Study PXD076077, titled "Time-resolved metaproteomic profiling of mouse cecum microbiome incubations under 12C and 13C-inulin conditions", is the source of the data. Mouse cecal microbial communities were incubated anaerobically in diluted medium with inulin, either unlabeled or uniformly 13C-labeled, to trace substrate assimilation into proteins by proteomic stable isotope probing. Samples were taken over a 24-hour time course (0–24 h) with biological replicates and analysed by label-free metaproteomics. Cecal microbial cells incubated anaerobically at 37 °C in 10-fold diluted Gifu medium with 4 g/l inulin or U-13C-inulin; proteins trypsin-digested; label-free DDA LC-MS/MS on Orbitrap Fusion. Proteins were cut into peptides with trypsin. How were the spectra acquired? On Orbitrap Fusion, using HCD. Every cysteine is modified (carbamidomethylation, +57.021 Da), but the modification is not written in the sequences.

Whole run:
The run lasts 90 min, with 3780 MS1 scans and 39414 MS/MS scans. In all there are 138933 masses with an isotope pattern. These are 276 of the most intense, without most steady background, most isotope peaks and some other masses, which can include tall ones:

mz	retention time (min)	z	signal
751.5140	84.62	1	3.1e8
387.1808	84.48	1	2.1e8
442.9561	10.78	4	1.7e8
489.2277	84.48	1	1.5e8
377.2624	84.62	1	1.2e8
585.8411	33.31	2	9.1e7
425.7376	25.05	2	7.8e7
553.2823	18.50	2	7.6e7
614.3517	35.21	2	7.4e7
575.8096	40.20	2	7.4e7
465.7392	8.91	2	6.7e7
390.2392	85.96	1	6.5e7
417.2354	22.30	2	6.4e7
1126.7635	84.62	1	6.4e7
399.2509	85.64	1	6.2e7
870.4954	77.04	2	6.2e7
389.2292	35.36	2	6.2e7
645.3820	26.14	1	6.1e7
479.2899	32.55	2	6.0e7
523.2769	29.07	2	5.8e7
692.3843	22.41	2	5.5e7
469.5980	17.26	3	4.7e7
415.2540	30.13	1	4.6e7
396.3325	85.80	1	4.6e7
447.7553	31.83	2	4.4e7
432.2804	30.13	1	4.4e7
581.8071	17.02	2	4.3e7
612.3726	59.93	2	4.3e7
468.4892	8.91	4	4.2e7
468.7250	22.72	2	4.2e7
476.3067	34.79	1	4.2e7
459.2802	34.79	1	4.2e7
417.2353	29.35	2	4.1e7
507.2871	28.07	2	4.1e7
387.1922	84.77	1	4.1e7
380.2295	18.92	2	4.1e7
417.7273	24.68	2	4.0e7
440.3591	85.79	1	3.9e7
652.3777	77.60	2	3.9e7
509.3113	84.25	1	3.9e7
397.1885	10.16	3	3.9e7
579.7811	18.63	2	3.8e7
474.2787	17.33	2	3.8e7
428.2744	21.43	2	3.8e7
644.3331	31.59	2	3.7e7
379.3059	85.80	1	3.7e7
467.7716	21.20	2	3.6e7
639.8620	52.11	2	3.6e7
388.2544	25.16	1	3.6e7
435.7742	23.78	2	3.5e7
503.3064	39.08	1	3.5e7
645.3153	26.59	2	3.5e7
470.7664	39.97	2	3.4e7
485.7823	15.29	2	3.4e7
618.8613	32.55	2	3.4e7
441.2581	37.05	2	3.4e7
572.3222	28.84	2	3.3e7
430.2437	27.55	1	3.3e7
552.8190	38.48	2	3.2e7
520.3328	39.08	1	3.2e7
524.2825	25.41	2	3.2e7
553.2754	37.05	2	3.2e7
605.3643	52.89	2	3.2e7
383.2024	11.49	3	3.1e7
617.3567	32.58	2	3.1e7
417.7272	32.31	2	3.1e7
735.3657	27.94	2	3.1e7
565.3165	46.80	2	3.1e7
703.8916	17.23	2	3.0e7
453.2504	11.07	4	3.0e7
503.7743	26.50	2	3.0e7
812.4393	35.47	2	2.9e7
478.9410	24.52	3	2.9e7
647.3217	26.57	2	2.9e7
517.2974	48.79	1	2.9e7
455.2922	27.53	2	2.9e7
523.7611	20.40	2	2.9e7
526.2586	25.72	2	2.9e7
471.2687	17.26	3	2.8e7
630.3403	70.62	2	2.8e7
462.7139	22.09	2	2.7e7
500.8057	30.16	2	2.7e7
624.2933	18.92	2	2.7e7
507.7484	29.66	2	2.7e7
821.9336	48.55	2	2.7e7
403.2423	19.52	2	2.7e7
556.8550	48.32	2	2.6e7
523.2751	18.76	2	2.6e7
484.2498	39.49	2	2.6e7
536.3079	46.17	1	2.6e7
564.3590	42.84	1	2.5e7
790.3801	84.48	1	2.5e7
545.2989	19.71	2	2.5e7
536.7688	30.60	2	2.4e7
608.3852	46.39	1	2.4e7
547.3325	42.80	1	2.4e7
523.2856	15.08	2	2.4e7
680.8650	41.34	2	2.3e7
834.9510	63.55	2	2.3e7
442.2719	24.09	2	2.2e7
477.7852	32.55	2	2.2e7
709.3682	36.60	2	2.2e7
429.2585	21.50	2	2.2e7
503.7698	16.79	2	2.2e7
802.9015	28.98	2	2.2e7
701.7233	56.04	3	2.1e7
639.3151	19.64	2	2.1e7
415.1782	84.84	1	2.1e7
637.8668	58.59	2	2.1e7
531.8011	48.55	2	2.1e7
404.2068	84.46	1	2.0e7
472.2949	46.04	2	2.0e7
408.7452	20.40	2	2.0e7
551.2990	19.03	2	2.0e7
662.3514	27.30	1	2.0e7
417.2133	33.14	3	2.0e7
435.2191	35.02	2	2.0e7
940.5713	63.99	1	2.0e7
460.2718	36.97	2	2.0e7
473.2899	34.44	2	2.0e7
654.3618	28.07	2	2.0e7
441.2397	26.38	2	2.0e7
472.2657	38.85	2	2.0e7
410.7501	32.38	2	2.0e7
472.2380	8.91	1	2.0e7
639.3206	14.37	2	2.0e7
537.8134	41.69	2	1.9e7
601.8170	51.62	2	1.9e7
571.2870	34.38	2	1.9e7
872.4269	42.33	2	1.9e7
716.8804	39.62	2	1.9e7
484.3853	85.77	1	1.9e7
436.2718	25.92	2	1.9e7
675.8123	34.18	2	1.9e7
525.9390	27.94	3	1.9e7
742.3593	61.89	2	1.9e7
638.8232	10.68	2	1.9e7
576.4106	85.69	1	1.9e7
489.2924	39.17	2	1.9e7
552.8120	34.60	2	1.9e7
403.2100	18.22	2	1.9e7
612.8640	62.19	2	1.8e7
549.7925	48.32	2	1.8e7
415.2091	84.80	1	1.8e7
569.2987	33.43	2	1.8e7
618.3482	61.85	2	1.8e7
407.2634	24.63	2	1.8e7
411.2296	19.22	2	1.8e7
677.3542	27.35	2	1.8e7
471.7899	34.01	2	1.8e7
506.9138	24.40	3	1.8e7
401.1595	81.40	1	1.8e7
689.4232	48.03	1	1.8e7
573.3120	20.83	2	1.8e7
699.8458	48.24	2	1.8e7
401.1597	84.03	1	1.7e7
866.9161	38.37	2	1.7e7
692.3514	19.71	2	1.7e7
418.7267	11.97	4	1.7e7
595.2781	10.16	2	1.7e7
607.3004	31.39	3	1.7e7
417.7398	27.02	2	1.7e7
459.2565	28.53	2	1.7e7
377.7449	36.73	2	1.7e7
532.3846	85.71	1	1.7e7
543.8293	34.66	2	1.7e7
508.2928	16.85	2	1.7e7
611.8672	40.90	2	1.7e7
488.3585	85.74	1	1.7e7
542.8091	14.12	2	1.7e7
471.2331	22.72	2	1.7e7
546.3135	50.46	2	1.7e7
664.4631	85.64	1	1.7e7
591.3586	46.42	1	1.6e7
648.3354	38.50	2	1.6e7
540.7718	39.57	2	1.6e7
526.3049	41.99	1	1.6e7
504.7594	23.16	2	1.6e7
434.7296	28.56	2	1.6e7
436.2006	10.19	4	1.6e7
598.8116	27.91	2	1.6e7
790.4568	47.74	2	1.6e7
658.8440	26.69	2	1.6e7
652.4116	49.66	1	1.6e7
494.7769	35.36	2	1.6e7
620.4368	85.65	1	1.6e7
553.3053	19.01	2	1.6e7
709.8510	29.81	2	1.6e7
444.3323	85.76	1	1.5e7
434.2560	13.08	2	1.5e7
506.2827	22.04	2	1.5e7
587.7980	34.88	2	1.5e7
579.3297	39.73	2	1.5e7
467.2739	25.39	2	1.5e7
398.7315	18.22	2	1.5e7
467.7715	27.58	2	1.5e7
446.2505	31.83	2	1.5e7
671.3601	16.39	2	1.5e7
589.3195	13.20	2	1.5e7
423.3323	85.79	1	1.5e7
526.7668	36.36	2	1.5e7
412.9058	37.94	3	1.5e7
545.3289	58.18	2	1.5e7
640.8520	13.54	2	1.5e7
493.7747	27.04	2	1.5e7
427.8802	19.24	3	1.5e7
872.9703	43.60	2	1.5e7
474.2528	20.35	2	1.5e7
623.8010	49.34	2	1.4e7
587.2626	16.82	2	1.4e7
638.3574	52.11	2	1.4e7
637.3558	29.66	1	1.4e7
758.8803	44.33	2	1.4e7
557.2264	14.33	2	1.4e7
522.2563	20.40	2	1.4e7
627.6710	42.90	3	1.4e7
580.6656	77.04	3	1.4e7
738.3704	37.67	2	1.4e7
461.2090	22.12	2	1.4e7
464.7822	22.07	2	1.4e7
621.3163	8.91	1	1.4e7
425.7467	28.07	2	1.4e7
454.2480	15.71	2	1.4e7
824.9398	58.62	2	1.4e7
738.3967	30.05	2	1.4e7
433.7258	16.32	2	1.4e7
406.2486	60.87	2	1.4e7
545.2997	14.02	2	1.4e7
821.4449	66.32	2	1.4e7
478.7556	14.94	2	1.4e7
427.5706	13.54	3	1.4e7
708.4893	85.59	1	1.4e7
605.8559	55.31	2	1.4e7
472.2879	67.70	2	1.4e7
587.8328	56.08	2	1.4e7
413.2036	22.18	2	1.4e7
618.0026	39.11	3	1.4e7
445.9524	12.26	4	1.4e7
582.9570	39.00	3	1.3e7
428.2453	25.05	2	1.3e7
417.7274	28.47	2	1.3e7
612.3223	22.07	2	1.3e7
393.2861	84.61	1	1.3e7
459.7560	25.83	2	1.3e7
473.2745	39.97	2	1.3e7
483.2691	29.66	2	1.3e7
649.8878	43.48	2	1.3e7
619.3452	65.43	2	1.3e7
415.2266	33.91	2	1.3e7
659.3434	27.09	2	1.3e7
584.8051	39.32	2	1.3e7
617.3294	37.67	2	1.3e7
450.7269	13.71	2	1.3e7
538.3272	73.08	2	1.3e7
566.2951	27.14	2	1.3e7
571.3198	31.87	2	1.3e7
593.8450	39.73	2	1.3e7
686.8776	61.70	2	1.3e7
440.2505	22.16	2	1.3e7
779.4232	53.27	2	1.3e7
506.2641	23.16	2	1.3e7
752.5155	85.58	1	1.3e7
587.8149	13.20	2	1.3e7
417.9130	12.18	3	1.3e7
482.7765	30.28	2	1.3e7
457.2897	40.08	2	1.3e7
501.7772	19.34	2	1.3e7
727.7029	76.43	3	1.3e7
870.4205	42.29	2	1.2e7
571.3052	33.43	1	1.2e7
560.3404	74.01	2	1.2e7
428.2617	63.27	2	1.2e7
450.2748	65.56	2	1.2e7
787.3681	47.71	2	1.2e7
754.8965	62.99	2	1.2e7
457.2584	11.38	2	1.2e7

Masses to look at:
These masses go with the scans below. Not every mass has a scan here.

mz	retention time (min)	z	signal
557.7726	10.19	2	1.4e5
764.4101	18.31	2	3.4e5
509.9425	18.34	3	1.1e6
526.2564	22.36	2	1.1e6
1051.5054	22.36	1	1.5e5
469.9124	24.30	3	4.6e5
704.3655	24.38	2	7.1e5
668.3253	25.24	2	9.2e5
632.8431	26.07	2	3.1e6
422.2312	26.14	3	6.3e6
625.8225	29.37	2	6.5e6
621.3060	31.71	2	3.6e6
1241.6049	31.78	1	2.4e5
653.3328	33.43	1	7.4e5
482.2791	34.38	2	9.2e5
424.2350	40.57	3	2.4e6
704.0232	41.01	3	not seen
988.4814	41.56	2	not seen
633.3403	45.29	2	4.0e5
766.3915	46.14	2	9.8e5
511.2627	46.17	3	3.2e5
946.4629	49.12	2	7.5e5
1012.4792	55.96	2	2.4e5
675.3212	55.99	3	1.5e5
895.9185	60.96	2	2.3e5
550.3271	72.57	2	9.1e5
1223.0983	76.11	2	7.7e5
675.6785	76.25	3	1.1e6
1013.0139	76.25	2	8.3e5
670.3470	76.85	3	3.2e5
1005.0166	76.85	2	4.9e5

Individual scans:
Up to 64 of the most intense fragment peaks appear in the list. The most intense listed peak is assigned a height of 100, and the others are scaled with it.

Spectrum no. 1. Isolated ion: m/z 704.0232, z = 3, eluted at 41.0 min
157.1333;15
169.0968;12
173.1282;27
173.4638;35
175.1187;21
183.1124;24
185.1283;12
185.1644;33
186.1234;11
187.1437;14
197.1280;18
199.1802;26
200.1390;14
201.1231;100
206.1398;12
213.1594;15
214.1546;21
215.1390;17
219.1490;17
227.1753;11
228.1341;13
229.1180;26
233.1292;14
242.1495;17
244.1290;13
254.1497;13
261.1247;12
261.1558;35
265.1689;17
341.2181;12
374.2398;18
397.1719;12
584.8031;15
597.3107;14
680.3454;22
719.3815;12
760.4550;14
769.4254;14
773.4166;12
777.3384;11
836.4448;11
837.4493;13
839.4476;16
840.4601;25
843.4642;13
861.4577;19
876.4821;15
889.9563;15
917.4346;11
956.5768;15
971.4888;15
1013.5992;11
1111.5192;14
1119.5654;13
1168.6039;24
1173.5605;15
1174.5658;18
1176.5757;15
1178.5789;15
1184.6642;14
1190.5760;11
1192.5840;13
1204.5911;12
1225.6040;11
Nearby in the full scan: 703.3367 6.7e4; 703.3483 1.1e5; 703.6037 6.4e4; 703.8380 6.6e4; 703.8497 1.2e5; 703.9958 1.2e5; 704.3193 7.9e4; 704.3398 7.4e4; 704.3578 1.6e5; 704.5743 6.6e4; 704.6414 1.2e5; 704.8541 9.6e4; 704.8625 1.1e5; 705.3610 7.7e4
Possible peptides:
1) APYENVIVLGHVQDENGQK (confidence 60%)
Fragment matches: 680.3454 is y18^3, 889.9563 is b16^2, 971.4888 is y17^2, 1111.5192 is y10, 597.3107 is b11^2, 169.0968 is b2, 917.4346 is y8

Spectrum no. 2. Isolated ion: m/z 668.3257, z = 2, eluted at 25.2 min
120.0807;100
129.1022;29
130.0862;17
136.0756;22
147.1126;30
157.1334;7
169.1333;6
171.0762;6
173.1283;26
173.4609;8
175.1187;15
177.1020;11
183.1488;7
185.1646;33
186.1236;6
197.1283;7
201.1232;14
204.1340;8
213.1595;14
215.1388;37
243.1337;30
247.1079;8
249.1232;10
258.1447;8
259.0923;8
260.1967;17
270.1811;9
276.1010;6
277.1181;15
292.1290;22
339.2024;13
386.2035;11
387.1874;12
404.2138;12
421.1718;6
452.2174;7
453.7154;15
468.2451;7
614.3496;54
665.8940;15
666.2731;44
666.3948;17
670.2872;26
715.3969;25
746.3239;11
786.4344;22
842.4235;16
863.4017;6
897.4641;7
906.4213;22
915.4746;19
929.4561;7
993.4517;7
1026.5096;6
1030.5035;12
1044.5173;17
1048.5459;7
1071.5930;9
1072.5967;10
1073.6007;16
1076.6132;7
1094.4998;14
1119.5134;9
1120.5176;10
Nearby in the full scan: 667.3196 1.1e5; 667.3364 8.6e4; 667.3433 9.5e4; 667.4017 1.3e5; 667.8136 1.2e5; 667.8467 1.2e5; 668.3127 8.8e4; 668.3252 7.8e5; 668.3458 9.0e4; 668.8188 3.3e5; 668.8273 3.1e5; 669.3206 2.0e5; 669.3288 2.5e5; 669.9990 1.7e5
Possible peptides:
1) SGFEEATPIQEK (confidence 99%)
Fragment matches: 120.0807 is Imm-F, 614.3496 is y5, 147.1126 is y1, 129.1022 is y1-H2O, 715.3969 is y6, 786.4344 is y7, 292.1290 is b3, 915.4746 is y8, 130.0862 is y1-NH3, 1044.5173 is y9, 339.2024 is int PIQ, 404.2138 is y3, 387.1874 is y3-NH3, 386.2035 is y3-H2O, 258.1447 is y2-H2O, 468.2451 is int PIQE, 897.4641 is y8-H2O, 421.1718 is b4, 1026.5096 is y9-H2O

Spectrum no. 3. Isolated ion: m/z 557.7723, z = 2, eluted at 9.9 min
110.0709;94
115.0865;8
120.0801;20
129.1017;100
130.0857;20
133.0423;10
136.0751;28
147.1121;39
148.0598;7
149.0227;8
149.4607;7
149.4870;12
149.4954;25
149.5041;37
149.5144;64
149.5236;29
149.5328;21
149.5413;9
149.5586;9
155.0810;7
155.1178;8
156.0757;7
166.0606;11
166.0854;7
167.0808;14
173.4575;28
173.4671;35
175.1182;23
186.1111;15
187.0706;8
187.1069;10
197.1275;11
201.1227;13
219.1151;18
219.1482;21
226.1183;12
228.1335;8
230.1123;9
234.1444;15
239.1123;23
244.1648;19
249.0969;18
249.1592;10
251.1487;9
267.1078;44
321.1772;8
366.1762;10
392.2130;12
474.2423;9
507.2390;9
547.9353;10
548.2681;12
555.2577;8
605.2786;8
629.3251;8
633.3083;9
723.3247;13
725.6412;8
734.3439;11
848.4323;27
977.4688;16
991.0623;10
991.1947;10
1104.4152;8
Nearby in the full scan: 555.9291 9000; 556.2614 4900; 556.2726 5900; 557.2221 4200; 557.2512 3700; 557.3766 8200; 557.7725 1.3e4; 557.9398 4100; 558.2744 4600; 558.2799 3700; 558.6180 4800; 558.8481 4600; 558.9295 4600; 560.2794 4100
Possible peptides:
1) HEVEIDASSK (confidence 99%)
Fragment matches: 129.1017 is y1-H2O, 110.0709 is Imm-H, 267.1078 is b2, 147.1121 is y1, 848.4323 is y8, 239.1123 is a2, 130.0857 is y1-NH3, 249.0969 is b2-H2O, 977.4688 is y9, 234.1444 is y2, 723.3247 is b6, 392.2130 is y4, 366.1762 is b3, 507.2390 is y5, 321.1772 is y3

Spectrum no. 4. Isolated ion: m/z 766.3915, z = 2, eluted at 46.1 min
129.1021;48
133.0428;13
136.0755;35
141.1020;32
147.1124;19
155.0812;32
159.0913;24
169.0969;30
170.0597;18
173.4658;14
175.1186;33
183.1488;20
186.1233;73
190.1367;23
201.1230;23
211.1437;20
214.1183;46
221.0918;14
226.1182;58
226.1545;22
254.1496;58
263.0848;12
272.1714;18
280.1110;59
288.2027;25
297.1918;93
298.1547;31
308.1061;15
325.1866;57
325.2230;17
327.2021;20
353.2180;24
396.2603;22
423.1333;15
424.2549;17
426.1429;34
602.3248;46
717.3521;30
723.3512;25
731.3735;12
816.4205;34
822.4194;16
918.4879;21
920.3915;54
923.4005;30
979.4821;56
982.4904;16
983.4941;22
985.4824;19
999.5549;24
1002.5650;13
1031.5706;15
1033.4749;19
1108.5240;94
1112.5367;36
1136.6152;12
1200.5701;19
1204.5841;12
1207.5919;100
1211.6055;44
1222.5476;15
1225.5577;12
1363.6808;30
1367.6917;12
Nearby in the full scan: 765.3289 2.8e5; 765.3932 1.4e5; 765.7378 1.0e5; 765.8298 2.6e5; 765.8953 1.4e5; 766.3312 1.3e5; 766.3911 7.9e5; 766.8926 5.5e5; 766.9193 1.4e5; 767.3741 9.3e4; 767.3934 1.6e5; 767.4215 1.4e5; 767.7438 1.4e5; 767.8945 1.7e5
Possible peptides:
1) APGVVEYVDANEIR (confidence 99%)
Fragment matches: 1207.5919 is y10, 1108.5240 is y9, 297.1918 is a4, 226.1182 is b3, 254.1496 is int PGV, 325.1866 is b4, 979.4821 is y8, 602.3248 is y5, 136.0755 is Imm-Y, 816.4205 is y7, 175.1186 is y1, 141.1020 is a2, 1363.6808 is y12, 169.0969 is b2, 717.3521 is y6, 288.2027 is y2, 353.2180 is int PGVV, 396.2603 is a5, 424.2549 is b5

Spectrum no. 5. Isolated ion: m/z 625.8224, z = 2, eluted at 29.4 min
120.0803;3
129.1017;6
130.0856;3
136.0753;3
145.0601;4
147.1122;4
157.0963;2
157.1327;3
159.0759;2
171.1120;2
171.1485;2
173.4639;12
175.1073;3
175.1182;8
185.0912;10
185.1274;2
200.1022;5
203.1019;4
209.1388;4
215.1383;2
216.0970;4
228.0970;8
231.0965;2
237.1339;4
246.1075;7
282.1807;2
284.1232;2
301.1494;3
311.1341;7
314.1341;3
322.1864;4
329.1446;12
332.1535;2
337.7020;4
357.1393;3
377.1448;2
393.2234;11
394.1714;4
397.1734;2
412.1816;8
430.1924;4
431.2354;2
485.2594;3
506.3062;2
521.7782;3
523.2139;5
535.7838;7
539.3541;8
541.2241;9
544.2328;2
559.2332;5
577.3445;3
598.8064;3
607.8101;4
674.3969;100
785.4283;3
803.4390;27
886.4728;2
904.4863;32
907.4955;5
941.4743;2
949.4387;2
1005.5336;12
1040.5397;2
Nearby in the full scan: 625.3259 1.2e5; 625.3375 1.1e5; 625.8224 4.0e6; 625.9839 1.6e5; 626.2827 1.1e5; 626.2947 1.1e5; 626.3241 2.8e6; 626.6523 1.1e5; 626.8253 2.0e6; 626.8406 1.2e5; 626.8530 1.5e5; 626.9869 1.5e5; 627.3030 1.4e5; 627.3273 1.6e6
Possible peptides:
1) SGTTTEPAIAFR (confidence 75%)
2) SGTTTEPALAFR (confidence 25%)
Fragment matches, assuming the first: 674.3969 is y6, 904.4863 is y8, 803.4390 is y7, 329.1446 is b4-H2O, 1005.5336 is y9, 393.2234 is y3, 185.0912 is int TT-H2O, 175.1182 is y1, 228.0970 is b3-H2O, 246.1075 is b3, 559.2332 is b6-H2O, 430.1924 is b5-H2O, 337.7020 is y6^2, 203.1019 is int TT, 322.1864 is y2, 145.0601 is b2, 577.3445 is y5, 175.1073 is int TT-CO, 785.4283 is y7-H2O, 120.0803 is Imm-F, 157.1327 is int AI-CO, 185.1274 is int AI, 506.3062 is y4, 231.0965 is int TE, 282.1807 is int PAI, 886.4728 is y8-H2O, 159.0759 is int GT

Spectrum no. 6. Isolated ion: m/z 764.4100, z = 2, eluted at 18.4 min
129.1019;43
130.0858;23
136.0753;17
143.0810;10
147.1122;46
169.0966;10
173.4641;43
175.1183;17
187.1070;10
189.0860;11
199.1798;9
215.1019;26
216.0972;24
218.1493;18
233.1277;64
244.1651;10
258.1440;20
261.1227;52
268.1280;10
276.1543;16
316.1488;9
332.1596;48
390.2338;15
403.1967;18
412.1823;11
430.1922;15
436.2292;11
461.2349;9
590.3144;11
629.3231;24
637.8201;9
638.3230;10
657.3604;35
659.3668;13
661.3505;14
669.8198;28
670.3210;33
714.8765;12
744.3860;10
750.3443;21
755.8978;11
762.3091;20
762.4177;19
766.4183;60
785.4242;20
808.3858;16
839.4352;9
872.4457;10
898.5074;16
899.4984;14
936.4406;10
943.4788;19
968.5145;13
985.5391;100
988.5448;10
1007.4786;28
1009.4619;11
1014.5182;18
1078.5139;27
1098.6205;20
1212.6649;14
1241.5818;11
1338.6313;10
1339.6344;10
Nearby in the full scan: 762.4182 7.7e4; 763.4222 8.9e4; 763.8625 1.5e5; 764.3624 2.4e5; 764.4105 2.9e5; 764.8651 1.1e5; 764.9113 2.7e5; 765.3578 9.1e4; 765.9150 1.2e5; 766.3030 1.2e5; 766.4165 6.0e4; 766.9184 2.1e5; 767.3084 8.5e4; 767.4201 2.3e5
Possible peptides:
1) VDTNISIRPAGQEK (confidence 99%)
Fragment matches: 985.5391 is y9, 147.1122 is y1, 129.1019 is y1-H2O, 657.3604 is y12^2, 215.1019 is b2, 629.3231 is y6, 130.0858 is y1-NH3, 785.4242 is y7, 258.1440 is y2-H2O, 1098.6205 is y10, 276.1543 is y2, 898.5074 is y8, 430.1922 is b4, 899.4984 is b8, 1212.6649 is y11, 968.5145 is y9-NH3, 714.8765 is y13^2, 412.1823 is b4-H2O, 755.8978 is precursor-NH3^2, 187.1070 is a2, 316.1488 is b3, 461.2349 is y4
Looks chimeric with: STPYAAQM(+15.99)AAETAAK [z=2] - 189.0860 is b2, 218.1493 is y2, 390.2338 is y4, 590.3144 is y6, 661.3505 is y7, 808.3858 is y8, 936.4406 is y9, 1007.4786 is y10, 1078.5139 is y11, 1241.5818 is y12, 1338.6313 is y13

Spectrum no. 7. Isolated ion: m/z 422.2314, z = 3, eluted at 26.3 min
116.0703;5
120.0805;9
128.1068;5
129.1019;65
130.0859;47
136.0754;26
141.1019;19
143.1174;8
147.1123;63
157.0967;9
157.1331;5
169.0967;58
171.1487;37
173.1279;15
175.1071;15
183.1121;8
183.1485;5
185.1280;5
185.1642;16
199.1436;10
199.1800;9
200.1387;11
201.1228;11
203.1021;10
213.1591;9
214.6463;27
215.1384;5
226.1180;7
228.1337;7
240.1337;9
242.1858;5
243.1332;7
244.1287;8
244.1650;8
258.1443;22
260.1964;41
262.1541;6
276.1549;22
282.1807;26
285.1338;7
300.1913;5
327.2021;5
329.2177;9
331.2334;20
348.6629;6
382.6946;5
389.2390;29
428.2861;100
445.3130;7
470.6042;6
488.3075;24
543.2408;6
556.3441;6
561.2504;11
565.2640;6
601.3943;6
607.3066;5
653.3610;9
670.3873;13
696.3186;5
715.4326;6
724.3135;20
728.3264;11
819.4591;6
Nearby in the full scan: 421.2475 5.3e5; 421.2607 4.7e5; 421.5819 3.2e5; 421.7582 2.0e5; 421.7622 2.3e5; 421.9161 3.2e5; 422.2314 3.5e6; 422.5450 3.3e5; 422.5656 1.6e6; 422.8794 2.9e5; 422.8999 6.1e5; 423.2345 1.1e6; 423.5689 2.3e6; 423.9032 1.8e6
Possible peptides:
1) TTDKDYLPAIK (confidence 99%)
Fragment matches: 428.2861 is y4, 129.1019 is y1-H2O, 147.1123 is y1, 130.0859 is y1-NH3, 260.1964 is y2, 214.6463 is y4^2, 136.0754 is Imm-Y, 282.1807 is int LPA, 724.3135 is b6, 331.2334 is y3, 175.1071 is a2, 561.2504 is b5, 203.1021 is b2, 543.2408 is b5-H2O, 819.4591 is y7, 242.1858 is y2-H2O, 696.3186 is a6

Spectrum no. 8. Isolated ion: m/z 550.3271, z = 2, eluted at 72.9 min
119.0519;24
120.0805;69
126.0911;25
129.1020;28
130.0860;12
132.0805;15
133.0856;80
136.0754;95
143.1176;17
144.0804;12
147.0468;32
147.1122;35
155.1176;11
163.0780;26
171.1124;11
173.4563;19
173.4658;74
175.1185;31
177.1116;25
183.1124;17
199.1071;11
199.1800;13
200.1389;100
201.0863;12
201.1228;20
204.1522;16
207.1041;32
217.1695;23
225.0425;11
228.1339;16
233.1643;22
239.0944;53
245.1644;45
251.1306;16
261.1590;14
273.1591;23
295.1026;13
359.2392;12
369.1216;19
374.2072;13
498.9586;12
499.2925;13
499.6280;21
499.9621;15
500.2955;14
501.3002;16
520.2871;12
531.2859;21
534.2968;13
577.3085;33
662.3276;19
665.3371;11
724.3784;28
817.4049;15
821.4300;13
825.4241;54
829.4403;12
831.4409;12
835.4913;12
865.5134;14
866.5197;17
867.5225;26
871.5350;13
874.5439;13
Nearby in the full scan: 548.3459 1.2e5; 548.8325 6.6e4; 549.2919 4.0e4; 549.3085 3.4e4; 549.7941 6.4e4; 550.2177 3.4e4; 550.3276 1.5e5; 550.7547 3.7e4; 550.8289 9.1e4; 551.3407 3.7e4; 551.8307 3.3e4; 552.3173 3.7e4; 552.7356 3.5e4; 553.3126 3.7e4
Possible peptides: none found

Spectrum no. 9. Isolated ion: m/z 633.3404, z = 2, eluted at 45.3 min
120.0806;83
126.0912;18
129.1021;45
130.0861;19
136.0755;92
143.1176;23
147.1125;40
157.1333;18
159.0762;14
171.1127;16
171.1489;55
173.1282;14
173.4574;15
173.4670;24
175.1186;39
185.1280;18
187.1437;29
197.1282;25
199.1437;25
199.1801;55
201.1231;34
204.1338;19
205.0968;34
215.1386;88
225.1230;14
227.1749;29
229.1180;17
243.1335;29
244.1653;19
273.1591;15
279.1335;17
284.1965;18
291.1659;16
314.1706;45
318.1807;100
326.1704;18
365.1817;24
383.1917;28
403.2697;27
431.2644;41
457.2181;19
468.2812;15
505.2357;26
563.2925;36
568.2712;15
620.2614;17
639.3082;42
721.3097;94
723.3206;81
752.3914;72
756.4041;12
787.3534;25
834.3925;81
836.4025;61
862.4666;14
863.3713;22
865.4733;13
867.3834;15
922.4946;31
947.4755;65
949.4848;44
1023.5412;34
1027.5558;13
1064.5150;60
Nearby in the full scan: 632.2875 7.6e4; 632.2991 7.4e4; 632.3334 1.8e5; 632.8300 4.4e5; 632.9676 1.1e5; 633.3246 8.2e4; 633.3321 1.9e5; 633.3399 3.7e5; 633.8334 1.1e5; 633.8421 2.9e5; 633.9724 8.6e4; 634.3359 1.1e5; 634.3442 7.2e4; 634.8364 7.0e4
Possible peptides:
1) ELTGILANYSGK (confidence 99%)
Fragment matches: 136.0755 is Imm-Y, 215.1386 is a2, 752.3914 is y7, 129.1021 is y1-H2O, 639.3082 is y6, 147.1125 is y1, 1023.5412 is y10, 922.4946 is y9, 243.1335 is b2, 383.1917 is b4-H2O, 204.1338 is y2, 130.0861 is y1-NH3, 284.1965 is int GIL, 326.1704 is b3-H2O, 291.1659 is y3, 568.2712 is y5, 225.1230 is b2-H2O, 865.4733 is y8

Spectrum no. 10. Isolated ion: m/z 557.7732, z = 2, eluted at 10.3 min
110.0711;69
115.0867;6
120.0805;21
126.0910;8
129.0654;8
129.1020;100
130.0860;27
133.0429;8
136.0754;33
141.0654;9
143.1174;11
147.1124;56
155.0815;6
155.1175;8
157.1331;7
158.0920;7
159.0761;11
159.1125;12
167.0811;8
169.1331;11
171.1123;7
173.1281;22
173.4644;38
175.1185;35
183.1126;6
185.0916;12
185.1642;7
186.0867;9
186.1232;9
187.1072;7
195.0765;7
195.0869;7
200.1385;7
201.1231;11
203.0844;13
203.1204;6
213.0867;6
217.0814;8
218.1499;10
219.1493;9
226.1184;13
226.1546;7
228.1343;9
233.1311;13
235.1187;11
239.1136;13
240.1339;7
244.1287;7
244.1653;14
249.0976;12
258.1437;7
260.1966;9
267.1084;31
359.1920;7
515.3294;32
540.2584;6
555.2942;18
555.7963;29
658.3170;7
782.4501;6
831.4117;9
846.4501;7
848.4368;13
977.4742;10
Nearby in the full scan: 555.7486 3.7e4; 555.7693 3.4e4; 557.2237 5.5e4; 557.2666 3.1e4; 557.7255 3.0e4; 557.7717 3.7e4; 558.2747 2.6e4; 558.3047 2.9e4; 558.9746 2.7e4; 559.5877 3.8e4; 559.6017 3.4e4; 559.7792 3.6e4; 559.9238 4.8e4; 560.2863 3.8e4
The same precursor as scan 3 and at about the same time. The peaks in common include scan 3's b2, y1, y8 and y9.
Possible peptides:
1) HEVEIDASSK (confidence 90%)
Fragment matches: 129.1020 is y1-H2O, 110.0711 is Imm-H, 147.1124 is y1, 267.1084 is b2, 130.0860 is y1-NH3, 848.4368 is y8, 239.1136 is a2, 249.0976 is b2-H2O, 977.4742 is y9, 831.4117 is y8-NH3

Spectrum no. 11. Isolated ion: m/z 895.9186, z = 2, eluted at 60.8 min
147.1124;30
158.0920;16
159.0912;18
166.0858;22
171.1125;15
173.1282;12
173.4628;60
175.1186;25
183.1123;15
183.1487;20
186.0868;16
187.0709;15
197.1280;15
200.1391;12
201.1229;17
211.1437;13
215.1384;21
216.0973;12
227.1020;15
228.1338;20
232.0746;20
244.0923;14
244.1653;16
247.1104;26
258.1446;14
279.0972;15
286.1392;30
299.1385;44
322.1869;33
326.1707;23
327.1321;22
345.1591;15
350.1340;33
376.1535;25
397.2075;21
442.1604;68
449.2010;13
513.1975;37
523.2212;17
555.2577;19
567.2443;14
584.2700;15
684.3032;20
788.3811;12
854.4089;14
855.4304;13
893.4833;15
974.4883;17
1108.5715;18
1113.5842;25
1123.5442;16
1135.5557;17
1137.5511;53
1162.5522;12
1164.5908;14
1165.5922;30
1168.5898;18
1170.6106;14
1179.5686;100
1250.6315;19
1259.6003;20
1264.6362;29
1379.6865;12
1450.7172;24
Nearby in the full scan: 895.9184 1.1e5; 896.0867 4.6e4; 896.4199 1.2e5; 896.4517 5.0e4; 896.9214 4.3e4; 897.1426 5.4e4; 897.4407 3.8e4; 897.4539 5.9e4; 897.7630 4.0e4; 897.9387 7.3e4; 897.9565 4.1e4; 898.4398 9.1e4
Possible peptides:
1) YYDAVPEVAVEYMNK (confidence 99%)
Fragment matches: 1179.5686 is y10, 442.1604 is b3, 299.1385 is a2, 513.1975 is b4, 350.1340 is int YDA, 286.1392 is int DAV, 147.1124 is y1, 326.1707 is int VPE, 327.1321 is b2, 397.2075 is int AVPE, 684.3032 is y5, 555.2577 is y4, 523.2212 is int VEYM, 854.4089 is y7, 449.2010 is int YDAV, 1162.5522 is y10-NH3

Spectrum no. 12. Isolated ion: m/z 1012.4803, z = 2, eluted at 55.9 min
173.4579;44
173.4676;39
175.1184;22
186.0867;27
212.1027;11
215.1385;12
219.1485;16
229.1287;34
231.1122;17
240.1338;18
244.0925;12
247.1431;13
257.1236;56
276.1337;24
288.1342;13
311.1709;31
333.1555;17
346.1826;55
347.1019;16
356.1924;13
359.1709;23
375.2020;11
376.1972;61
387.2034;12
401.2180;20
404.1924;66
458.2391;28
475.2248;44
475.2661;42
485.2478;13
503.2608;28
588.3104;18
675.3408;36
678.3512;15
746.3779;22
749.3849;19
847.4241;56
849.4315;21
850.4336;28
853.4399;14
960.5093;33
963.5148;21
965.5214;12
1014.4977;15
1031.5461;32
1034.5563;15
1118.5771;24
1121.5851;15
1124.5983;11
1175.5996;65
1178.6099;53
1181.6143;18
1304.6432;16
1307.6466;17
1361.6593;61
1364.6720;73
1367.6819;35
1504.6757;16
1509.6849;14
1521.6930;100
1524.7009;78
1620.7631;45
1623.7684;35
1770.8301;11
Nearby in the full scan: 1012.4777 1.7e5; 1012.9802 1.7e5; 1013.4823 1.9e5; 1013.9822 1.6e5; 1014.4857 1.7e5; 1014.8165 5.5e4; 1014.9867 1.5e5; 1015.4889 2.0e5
Possible peptides:
1) GAGAFVCGEGSALTASIEGNR (confidence 99%)
Fragment matches: 1521.6930 is y15, 404.1924 is b5, 1175.5996 is y12, 1361.6593 is y14, 376.1972 is a5, 847.4241 is y8, 257.1236 is b4, 346.1826 is y3, 1620.7631 is y16, 475.2248 is y4, 475.2661 is a6, 675.3408 is y6, 229.1287 is a4, 960.5093 is y9, 1031.5461 is y10, 503.2608 is b6, 186.0867 is b3, 1118.5771 is y11, 276.1337 is int GAF, 746.3779 is y7, 175.1184 is y1, 588.3104 is y5, 219.1485 is int FV-CO, 347.1019 is int CGE, 1504.6757 is y15-NH3, 1304.6432 is y13, 485.2478 is b6-H2O, 247.1431 is int FV, 244.0925 is int GEG, 215.1385 is int LT, 375.2020 is int GAFV

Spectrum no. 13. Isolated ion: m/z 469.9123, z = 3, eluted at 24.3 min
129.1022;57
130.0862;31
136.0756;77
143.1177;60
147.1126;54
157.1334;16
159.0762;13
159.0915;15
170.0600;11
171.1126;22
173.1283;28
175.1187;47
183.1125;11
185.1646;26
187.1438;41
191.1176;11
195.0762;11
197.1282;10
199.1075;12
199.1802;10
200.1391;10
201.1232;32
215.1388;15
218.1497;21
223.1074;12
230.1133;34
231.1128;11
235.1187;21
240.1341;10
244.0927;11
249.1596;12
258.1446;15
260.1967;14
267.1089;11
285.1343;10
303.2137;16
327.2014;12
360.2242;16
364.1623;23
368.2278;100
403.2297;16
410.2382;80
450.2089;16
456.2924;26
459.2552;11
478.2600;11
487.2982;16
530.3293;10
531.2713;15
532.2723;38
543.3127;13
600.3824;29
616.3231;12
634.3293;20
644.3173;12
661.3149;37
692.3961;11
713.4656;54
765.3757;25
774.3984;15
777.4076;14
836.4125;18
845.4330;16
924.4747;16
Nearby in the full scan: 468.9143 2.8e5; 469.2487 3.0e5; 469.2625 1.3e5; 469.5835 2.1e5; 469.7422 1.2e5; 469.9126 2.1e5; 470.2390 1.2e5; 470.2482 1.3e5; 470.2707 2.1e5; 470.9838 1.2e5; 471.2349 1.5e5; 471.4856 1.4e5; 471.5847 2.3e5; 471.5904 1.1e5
Possible peptides:
1) HPNTIALEEVER (confidence 99%)
Fragment matches: 175.1187 is y1, 532.2723 is y4, 661.3149 is y5, 235.1187 is b2, 634.3293 is b6, 403.2297 is y3, 450.2089 is b4, 845.4330 is y7, 774.3984 is y6, 616.3231 is b6-H2O

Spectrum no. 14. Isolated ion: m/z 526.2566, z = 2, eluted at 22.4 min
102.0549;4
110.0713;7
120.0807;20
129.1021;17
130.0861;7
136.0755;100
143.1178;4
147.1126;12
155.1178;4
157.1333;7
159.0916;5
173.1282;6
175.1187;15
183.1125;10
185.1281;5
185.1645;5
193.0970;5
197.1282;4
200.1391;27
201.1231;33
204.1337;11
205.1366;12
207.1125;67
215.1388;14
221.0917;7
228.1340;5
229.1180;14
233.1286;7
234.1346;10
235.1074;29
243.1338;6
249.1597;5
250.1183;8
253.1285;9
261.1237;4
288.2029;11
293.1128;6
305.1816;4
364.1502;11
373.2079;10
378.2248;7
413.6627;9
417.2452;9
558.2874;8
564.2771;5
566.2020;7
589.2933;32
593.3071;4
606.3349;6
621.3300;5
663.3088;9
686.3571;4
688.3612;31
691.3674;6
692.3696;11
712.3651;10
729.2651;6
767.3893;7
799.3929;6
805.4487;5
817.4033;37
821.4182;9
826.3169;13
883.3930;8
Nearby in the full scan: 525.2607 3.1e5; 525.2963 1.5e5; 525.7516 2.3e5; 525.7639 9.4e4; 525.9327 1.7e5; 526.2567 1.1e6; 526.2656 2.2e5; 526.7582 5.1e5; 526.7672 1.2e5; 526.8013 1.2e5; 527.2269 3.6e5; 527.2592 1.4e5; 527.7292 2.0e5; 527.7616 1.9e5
Possible peptides:
1) AYEVGDEIR (confidence 99%)
Fragment matches: 136.0755 is Imm-Y, 207.1125 is a2, 817.4033 is y7, 201.1231 is int EV-CO, 589.2933 is y5, 688.3612 is y6, 235.1074 is b2, 175.1187 is y1, 215.1388 is int EI-CO, 229.1180 is int EV, 288.2029 is y2, 364.1502 is b3, 417.2452 is y3, 293.1128 is int YE, 243.1338 is int EI, 799.3929 is y7-H2O, 102.0549 is Imm-E

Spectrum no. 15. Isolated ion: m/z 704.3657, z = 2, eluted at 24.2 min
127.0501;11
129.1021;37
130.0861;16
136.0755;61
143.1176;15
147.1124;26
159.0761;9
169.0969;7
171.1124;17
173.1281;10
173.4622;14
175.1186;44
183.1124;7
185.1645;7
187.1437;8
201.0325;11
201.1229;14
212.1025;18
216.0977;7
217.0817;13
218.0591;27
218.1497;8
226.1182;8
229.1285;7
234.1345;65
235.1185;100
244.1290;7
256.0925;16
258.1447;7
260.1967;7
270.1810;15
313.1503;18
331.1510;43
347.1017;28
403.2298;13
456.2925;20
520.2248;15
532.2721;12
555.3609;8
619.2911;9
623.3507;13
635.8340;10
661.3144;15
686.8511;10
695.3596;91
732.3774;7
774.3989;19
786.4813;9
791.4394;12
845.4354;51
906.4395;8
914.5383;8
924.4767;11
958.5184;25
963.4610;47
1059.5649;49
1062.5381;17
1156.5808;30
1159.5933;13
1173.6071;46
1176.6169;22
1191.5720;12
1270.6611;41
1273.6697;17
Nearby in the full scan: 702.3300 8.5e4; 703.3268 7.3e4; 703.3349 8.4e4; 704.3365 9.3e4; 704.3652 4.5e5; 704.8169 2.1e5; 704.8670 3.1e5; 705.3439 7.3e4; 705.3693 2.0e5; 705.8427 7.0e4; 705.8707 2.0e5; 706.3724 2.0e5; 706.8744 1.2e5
The same neutral mass as scan 13, in a different charge state and at about the same time. Recurring here: that scan's b2, y1, y3, y4, y5, y6 and y7.
Possible peptides:
1) HPNTIALEEVER (confidence 99%)
Fragment matches: 235.1185 is b2, 695.3596 is precursor-H2O^2, 845.4354 is y7, 1059.5649 is y9, 1173.6071 is y10, 175.1186 is y1, 331.1510 is b3-H2O, 1270.6611 is y11, 1156.5808 is y10-NH3, 958.5184 is y8, 774.3989 is y6, 212.1025 is int PN, 313.1503 is int PNT, 661.3144 is y5, 403.2298 is y3, 532.2721 is y4, 635.8340 is y11^2, 216.0977 is int NT

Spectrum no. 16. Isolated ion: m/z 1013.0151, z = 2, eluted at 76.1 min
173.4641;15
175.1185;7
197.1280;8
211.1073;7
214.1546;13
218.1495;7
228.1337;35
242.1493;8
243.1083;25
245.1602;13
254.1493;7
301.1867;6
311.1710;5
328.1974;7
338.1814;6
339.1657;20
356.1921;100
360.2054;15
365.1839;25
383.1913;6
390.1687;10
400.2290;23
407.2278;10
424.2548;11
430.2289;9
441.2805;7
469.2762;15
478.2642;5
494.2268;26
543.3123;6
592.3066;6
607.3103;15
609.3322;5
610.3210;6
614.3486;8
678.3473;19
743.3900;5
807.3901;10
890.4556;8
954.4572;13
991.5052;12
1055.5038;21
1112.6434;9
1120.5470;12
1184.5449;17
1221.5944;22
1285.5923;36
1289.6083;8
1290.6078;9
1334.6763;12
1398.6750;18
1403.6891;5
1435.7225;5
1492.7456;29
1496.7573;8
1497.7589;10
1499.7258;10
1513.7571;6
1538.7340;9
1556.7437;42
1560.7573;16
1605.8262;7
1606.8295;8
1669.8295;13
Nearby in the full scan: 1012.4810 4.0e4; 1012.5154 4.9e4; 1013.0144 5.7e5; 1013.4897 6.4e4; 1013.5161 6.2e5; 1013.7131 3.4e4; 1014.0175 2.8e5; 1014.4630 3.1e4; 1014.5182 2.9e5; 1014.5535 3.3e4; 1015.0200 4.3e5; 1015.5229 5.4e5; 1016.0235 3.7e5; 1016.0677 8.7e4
Possible peptides:
1) LNQIGTLTETFEAIEM(+15.99)AK (confidence 99%)
Fragment matches: 356.1921 is b3, 1556.7437 is y14, 1285.5923 is y11, 228.1337 is b2, 1492.7456 is y14-CH4SO, 494.2268 is y4, 243.1083 is int NQ, 365.1839 is y3, 1221.5944 is y11-CH4SO, 1055.5038 is y9, 339.1657 is b3-NH3, 678.3473 is y6, 1398.6750 is y12, 1184.5449 is y10, 469.2762 is b4, 607.3103 is y5, 214.1546 is int QI-CO, 954.4572 is y8, 1669.8295 is y15, 1334.6763 is y12-CH4SO, 991.5052 is y9-CH4SO, 1120.5470 is y10-CH4SO, 1499.7258 is y13, 390.1687 is int IEM(+15.99), 807.3901 is y7, 430.2289 is y4-CH4SO, 1538.7340 is y14-H2O, 242.1493 is int QI, 890.4556 is y8-CH4SO, 1606.8295 is y15-CH4SO iso1, 614.3486 is y6-CH4SO, 328.1974 is a3, 211.1073 is b2-NH3, 1605.8262 is y15-CH4SO, 218.1495 is y2, 441.2805 is a4, 338.1814 is b3-H2O, 610.3210 is b6-NH3, 301.1867 is y3-CH4SO, 543.3123 is y5-CH4SO, 1435.7225 is y13-CH4SO, 609.3322 is b6-H2O, 743.3900 is y7-CH4SO

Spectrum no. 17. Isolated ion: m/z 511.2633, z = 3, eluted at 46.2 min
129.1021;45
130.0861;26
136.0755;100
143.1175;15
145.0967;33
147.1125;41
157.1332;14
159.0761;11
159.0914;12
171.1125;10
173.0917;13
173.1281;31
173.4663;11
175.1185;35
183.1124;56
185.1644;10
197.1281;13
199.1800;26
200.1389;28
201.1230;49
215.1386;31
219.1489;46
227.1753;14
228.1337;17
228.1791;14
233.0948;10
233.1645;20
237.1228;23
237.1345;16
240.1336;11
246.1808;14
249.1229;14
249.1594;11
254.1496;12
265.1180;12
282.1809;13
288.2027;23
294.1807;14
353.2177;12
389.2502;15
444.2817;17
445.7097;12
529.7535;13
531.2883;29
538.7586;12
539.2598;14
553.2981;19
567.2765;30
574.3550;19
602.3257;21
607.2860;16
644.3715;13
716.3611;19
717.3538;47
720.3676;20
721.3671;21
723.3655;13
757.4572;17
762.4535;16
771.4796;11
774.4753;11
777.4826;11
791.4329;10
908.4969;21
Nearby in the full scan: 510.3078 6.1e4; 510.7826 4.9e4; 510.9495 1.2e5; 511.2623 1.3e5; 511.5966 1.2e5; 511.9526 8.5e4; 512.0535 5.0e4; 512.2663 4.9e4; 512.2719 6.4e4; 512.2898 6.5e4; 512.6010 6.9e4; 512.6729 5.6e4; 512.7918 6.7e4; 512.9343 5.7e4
Same neutral mass as scan 4, at another charge and at about the same time. Shared peaks include scan 4's y1, y2, y5 and y6.
Possible peptides:
1) APGVVEYVDANEIR (confidence 99%)
Fragment matches: 136.0755 is Imm-Y, 717.3538 is y6, 175.1185 is y1, 531.2883 is y4, 288.2027 is y2, 602.3257 is y5, 716.3611 is b7, 553.2981 is b6, 254.1496 is int PGV, 353.2177 is int PGVV

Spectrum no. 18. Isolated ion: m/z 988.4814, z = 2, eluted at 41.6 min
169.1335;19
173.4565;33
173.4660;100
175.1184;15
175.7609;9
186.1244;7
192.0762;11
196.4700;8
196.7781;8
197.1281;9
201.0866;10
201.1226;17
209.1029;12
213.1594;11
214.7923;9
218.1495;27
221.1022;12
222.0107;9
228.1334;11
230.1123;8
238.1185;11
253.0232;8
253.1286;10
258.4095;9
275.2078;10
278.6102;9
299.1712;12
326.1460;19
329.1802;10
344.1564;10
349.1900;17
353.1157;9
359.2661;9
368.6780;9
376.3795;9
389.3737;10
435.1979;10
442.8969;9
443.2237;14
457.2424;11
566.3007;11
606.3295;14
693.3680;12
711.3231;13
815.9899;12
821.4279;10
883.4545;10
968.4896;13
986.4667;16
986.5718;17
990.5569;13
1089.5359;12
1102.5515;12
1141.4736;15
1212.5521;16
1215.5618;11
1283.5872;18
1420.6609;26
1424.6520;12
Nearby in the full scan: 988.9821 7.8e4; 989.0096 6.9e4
Possible peptides:
1) ANSAIVHAGFDAAQ(+0.98)GSLM(+15.99)AK (confidence 85%)
Fragment matches: 218.1495 is y2, 1420.6609 is y14, 326.1460 is b4-H2O, 1283.5872 is y13, 201.1226 is y2-NH3, 1212.5521 is y12, 968.4896 is b10, 693.3680 is b7, 457.2424 is b5, 344.1564 is b4, 821.4279 is b9

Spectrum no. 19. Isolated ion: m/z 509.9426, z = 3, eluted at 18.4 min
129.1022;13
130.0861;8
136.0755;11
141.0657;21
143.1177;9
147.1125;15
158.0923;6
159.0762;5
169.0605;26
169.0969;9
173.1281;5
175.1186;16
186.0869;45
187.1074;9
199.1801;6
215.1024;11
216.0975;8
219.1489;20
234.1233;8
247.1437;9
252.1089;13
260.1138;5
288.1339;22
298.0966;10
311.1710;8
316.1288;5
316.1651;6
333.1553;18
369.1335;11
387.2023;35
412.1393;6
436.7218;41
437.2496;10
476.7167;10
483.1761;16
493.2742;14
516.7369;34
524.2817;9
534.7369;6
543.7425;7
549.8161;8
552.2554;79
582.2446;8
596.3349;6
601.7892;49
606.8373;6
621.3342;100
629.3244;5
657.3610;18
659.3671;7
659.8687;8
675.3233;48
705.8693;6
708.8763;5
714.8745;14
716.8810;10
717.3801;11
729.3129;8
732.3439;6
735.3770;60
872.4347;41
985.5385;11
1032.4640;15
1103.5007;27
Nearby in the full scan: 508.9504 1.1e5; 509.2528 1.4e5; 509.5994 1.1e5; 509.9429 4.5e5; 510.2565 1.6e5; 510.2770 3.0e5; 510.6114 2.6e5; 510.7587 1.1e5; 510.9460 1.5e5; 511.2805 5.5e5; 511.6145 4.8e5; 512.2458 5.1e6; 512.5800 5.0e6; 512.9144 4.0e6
Same neutral mass as scan 6, in a different charge state and at about the same time. The peaks in common include that scan's b2, y1, y6, y9, y12^2 and y13^2.
Possible peptides:
1) VDTNISIRPAGQEK (confidence 90%)
Fragment matches: 657.3610 is y12^2, 147.1125 is y1, 714.8745 is y13^2, 493.2742 is y9^2, 129.1022 is y1-H2O, 985.5385 is y9, 215.1024 is b2, 187.1074 is a2, 130.0861 is y1-NH3, 549.8161 is y10^2, 606.8373 is y11^2, 705.8693 is y13-H2O^2, 629.3244 is y6

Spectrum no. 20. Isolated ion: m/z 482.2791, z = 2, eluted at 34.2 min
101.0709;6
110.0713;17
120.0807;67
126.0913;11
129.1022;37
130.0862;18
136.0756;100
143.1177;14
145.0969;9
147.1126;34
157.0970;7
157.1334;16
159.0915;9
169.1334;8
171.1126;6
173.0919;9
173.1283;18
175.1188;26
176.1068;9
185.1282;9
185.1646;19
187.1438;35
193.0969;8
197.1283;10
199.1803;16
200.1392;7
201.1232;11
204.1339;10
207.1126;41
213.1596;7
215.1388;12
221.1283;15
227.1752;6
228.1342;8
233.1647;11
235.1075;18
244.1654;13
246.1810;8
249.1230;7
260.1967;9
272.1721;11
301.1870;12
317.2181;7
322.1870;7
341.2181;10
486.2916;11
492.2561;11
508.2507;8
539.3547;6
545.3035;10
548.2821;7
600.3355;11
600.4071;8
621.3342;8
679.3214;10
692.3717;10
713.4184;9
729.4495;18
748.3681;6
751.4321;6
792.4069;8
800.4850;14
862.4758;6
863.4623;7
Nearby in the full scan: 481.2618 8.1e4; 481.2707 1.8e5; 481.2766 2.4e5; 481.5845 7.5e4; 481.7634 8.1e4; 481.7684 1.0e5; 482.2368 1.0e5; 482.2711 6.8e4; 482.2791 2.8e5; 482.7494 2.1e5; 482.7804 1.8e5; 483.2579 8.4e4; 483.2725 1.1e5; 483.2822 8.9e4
Possible peptides:
1) YAEGVLAIK (confidence 55%)
2) YAEGLLAVK (confidence 25%)
Fragment matches, assuming the first: 136.0756 is Imm-Y, 207.1126 is a2, 129.1022 is y1-H2O, 147.1126 is y1, 729.4495 is y7, 130.0862 is y1-NH3, 235.1075 is b2, 800.4850 is y8, 341.2181 is int GVLA, 260.1967 is y2, 600.4071 is y6

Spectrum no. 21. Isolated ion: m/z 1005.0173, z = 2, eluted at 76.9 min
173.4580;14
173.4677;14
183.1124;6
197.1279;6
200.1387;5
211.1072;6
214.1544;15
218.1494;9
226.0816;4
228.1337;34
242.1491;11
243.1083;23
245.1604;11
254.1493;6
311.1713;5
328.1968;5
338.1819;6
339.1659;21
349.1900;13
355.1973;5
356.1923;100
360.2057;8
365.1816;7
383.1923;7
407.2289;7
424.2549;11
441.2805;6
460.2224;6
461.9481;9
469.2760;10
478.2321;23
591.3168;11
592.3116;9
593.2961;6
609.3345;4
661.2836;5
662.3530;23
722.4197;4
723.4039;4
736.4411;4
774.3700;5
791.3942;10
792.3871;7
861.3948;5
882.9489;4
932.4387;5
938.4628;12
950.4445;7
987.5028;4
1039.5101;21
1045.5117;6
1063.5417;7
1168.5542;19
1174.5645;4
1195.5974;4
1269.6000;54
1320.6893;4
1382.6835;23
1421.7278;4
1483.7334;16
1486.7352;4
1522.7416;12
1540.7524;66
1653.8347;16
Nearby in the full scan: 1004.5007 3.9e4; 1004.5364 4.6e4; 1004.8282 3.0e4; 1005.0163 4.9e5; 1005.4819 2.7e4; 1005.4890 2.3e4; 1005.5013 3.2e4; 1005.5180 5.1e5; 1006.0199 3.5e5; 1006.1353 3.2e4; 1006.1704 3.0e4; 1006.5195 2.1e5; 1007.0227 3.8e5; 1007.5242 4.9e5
Relative to scan 16, this peptide measures about 16.00 Da lighter. Shared peaks include that scan's b2, b3, b4 and y2. Shifted by that mass: that scan's y3 to 349.1900, y4 to 478.2321, y5 to 591.3168, y6 to 662.3530, y7 to 791.3942.
Possible peptides:
1) LNQIGTLTETFEAIEMAK (confidence 99%)
Fragment matches: 356.1923 is b3, 1540.7524 is y14, 1269.6000 is y11, 228.1337 is b2, 478.2321 is y4, 1382.6835 is y12, 243.1083 is int NQ, 662.3530 is y6, 1039.5101 is y9, 339.1659 is b3-NH3, 1168.5542 is y10, 1483.7334 is y13, 1653.8347 is y15, 214.1544 is int QI-CO, 349.1900 is y3, 938.4628 is y8, 1522.7416 is y14-H2O, 591.3168 is y5, 242.1491 is int QI, 469.2760 is b4, 791.3942 is y7, 218.1494 is y2, 211.1072 is b2-NH3, 460.2224 is y4-H2O, 338.1819 is b3-H2O, 441.2805 is a4, 200.1387 is a2, 328.1968 is a3, 774.3700 is y7-NH3, 609.3345 is b6-H2O, 723.4039 is b7-NH3, 722.4197 is b7-H2O

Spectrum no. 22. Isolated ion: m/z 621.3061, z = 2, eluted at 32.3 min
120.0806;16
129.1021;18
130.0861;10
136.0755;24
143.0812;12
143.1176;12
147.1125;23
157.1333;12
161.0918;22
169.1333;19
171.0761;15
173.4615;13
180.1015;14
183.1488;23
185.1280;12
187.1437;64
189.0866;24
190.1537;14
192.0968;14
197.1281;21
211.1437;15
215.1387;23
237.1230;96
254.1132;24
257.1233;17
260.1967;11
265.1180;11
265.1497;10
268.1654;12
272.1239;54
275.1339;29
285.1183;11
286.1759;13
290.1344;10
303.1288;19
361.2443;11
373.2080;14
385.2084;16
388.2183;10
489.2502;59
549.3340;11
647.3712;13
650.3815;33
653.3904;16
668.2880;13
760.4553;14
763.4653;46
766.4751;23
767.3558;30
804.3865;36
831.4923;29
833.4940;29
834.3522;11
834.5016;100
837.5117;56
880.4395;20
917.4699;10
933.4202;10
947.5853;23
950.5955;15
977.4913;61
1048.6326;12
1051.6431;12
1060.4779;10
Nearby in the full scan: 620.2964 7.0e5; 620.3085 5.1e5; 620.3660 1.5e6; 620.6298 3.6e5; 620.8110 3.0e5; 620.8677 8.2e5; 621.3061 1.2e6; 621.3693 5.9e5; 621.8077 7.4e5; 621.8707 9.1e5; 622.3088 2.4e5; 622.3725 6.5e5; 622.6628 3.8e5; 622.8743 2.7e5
Possible peptides:
1) TYPLVNDYEK (confidence 99%)
Fragment matches: 237.1230 is a2, 977.4913 is y8, 489.2502 is y8^2, 767.3558 is y6, 136.0755 is Imm-Y, 147.1125 is y1, 880.4395 is y7, 129.1021 is y1-H2O, 668.2880 is y5, 265.1180 is b2, 130.0861 is y1-NH3

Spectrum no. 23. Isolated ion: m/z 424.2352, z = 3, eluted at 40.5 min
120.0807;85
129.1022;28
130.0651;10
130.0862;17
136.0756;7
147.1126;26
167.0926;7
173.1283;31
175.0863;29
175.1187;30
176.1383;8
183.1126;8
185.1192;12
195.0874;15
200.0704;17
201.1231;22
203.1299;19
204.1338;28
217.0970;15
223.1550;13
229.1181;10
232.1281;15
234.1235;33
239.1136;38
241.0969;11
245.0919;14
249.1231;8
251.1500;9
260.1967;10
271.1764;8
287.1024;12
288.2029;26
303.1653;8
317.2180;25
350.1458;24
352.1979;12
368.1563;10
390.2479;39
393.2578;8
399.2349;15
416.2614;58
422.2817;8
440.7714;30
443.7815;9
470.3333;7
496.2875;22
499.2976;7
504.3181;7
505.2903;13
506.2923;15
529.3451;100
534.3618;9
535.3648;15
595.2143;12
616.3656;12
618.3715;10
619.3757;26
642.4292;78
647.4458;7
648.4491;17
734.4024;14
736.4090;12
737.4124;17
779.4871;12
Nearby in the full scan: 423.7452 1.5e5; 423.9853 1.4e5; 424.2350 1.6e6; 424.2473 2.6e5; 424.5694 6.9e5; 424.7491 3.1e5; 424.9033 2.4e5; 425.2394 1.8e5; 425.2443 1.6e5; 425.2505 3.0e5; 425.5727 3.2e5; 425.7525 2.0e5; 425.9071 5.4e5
Possible peptides:
1) NFETHILQIR (confidence 99%)
Fragment matches: 529.3451 is y4, 120.0807 is Imm-F, 642.4292 is y5, 416.2614 is y3, 390.2479 is y6^2, 239.1136 is int TH, 234.1235 is a2, 175.1187 is y1, 440.7714 is y7^2, 288.2029 is y2, 350.1458 is int ETH-H2O, 496.2875 is y8-H2O^2, 399.2349 is y3-NH3, 245.0919 is b2-NH3, 505.2903 is y8^2, 223.1550 is int HI-CO, 779.4871 is y6, 352.1979 is int THI, 368.1563 is int ETH, 251.1500 is int HI, 271.1764 is y2-NH3

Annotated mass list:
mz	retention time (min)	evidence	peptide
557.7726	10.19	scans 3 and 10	HEVEIDASSK
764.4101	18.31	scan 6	VDTNISIRPAGQEK
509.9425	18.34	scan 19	VDTNISIRPAGQEK
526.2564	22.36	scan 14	AYEVGDEIR
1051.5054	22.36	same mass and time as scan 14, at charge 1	AYEVGDEIR
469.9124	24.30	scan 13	HPNTIALEEVER
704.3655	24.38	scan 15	HPNTIALEEVER
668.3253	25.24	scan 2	SGFEEATPIQEK
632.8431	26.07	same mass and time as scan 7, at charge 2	TTDKDYLPAIK
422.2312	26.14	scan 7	TTDKDYLPAIK
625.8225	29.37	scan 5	SGTTTEPAIAFR (I or L uncertain)
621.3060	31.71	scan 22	TYPLVNDYEK
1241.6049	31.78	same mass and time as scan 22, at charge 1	TYPLVNDYEK
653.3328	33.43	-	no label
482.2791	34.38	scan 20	YAEGVLAIK (uncertain)
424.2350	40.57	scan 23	NFETHILQIR
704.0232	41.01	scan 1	APYENVIVLGHVQDENGQK (uncertain)
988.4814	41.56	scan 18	ANSAIVHAGFDAAQ(+0.98)GSLM(+15.99)AK
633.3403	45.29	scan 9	ELTGILANYSGK
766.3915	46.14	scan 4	APGVVEYVDANEIR
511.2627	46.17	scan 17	APGVVEYVDANEIR
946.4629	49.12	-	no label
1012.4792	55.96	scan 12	GAGAFVCGEGSALTASIEGNR
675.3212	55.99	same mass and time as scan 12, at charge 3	GAGAFVCGEGSALTASIEGNR
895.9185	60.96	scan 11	YYDAVPEVAVEYMNK
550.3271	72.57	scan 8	no label
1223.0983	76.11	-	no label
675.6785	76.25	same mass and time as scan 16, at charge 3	LNQIGTLTETFEAIEM(+15.99)AK
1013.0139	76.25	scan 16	LNQIGTLTETFEAIEM(+15.99)AK
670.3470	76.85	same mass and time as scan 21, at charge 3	LNQIGTLTETFEAIEMAK
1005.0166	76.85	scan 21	LNQIGTLTETFEAIEMAK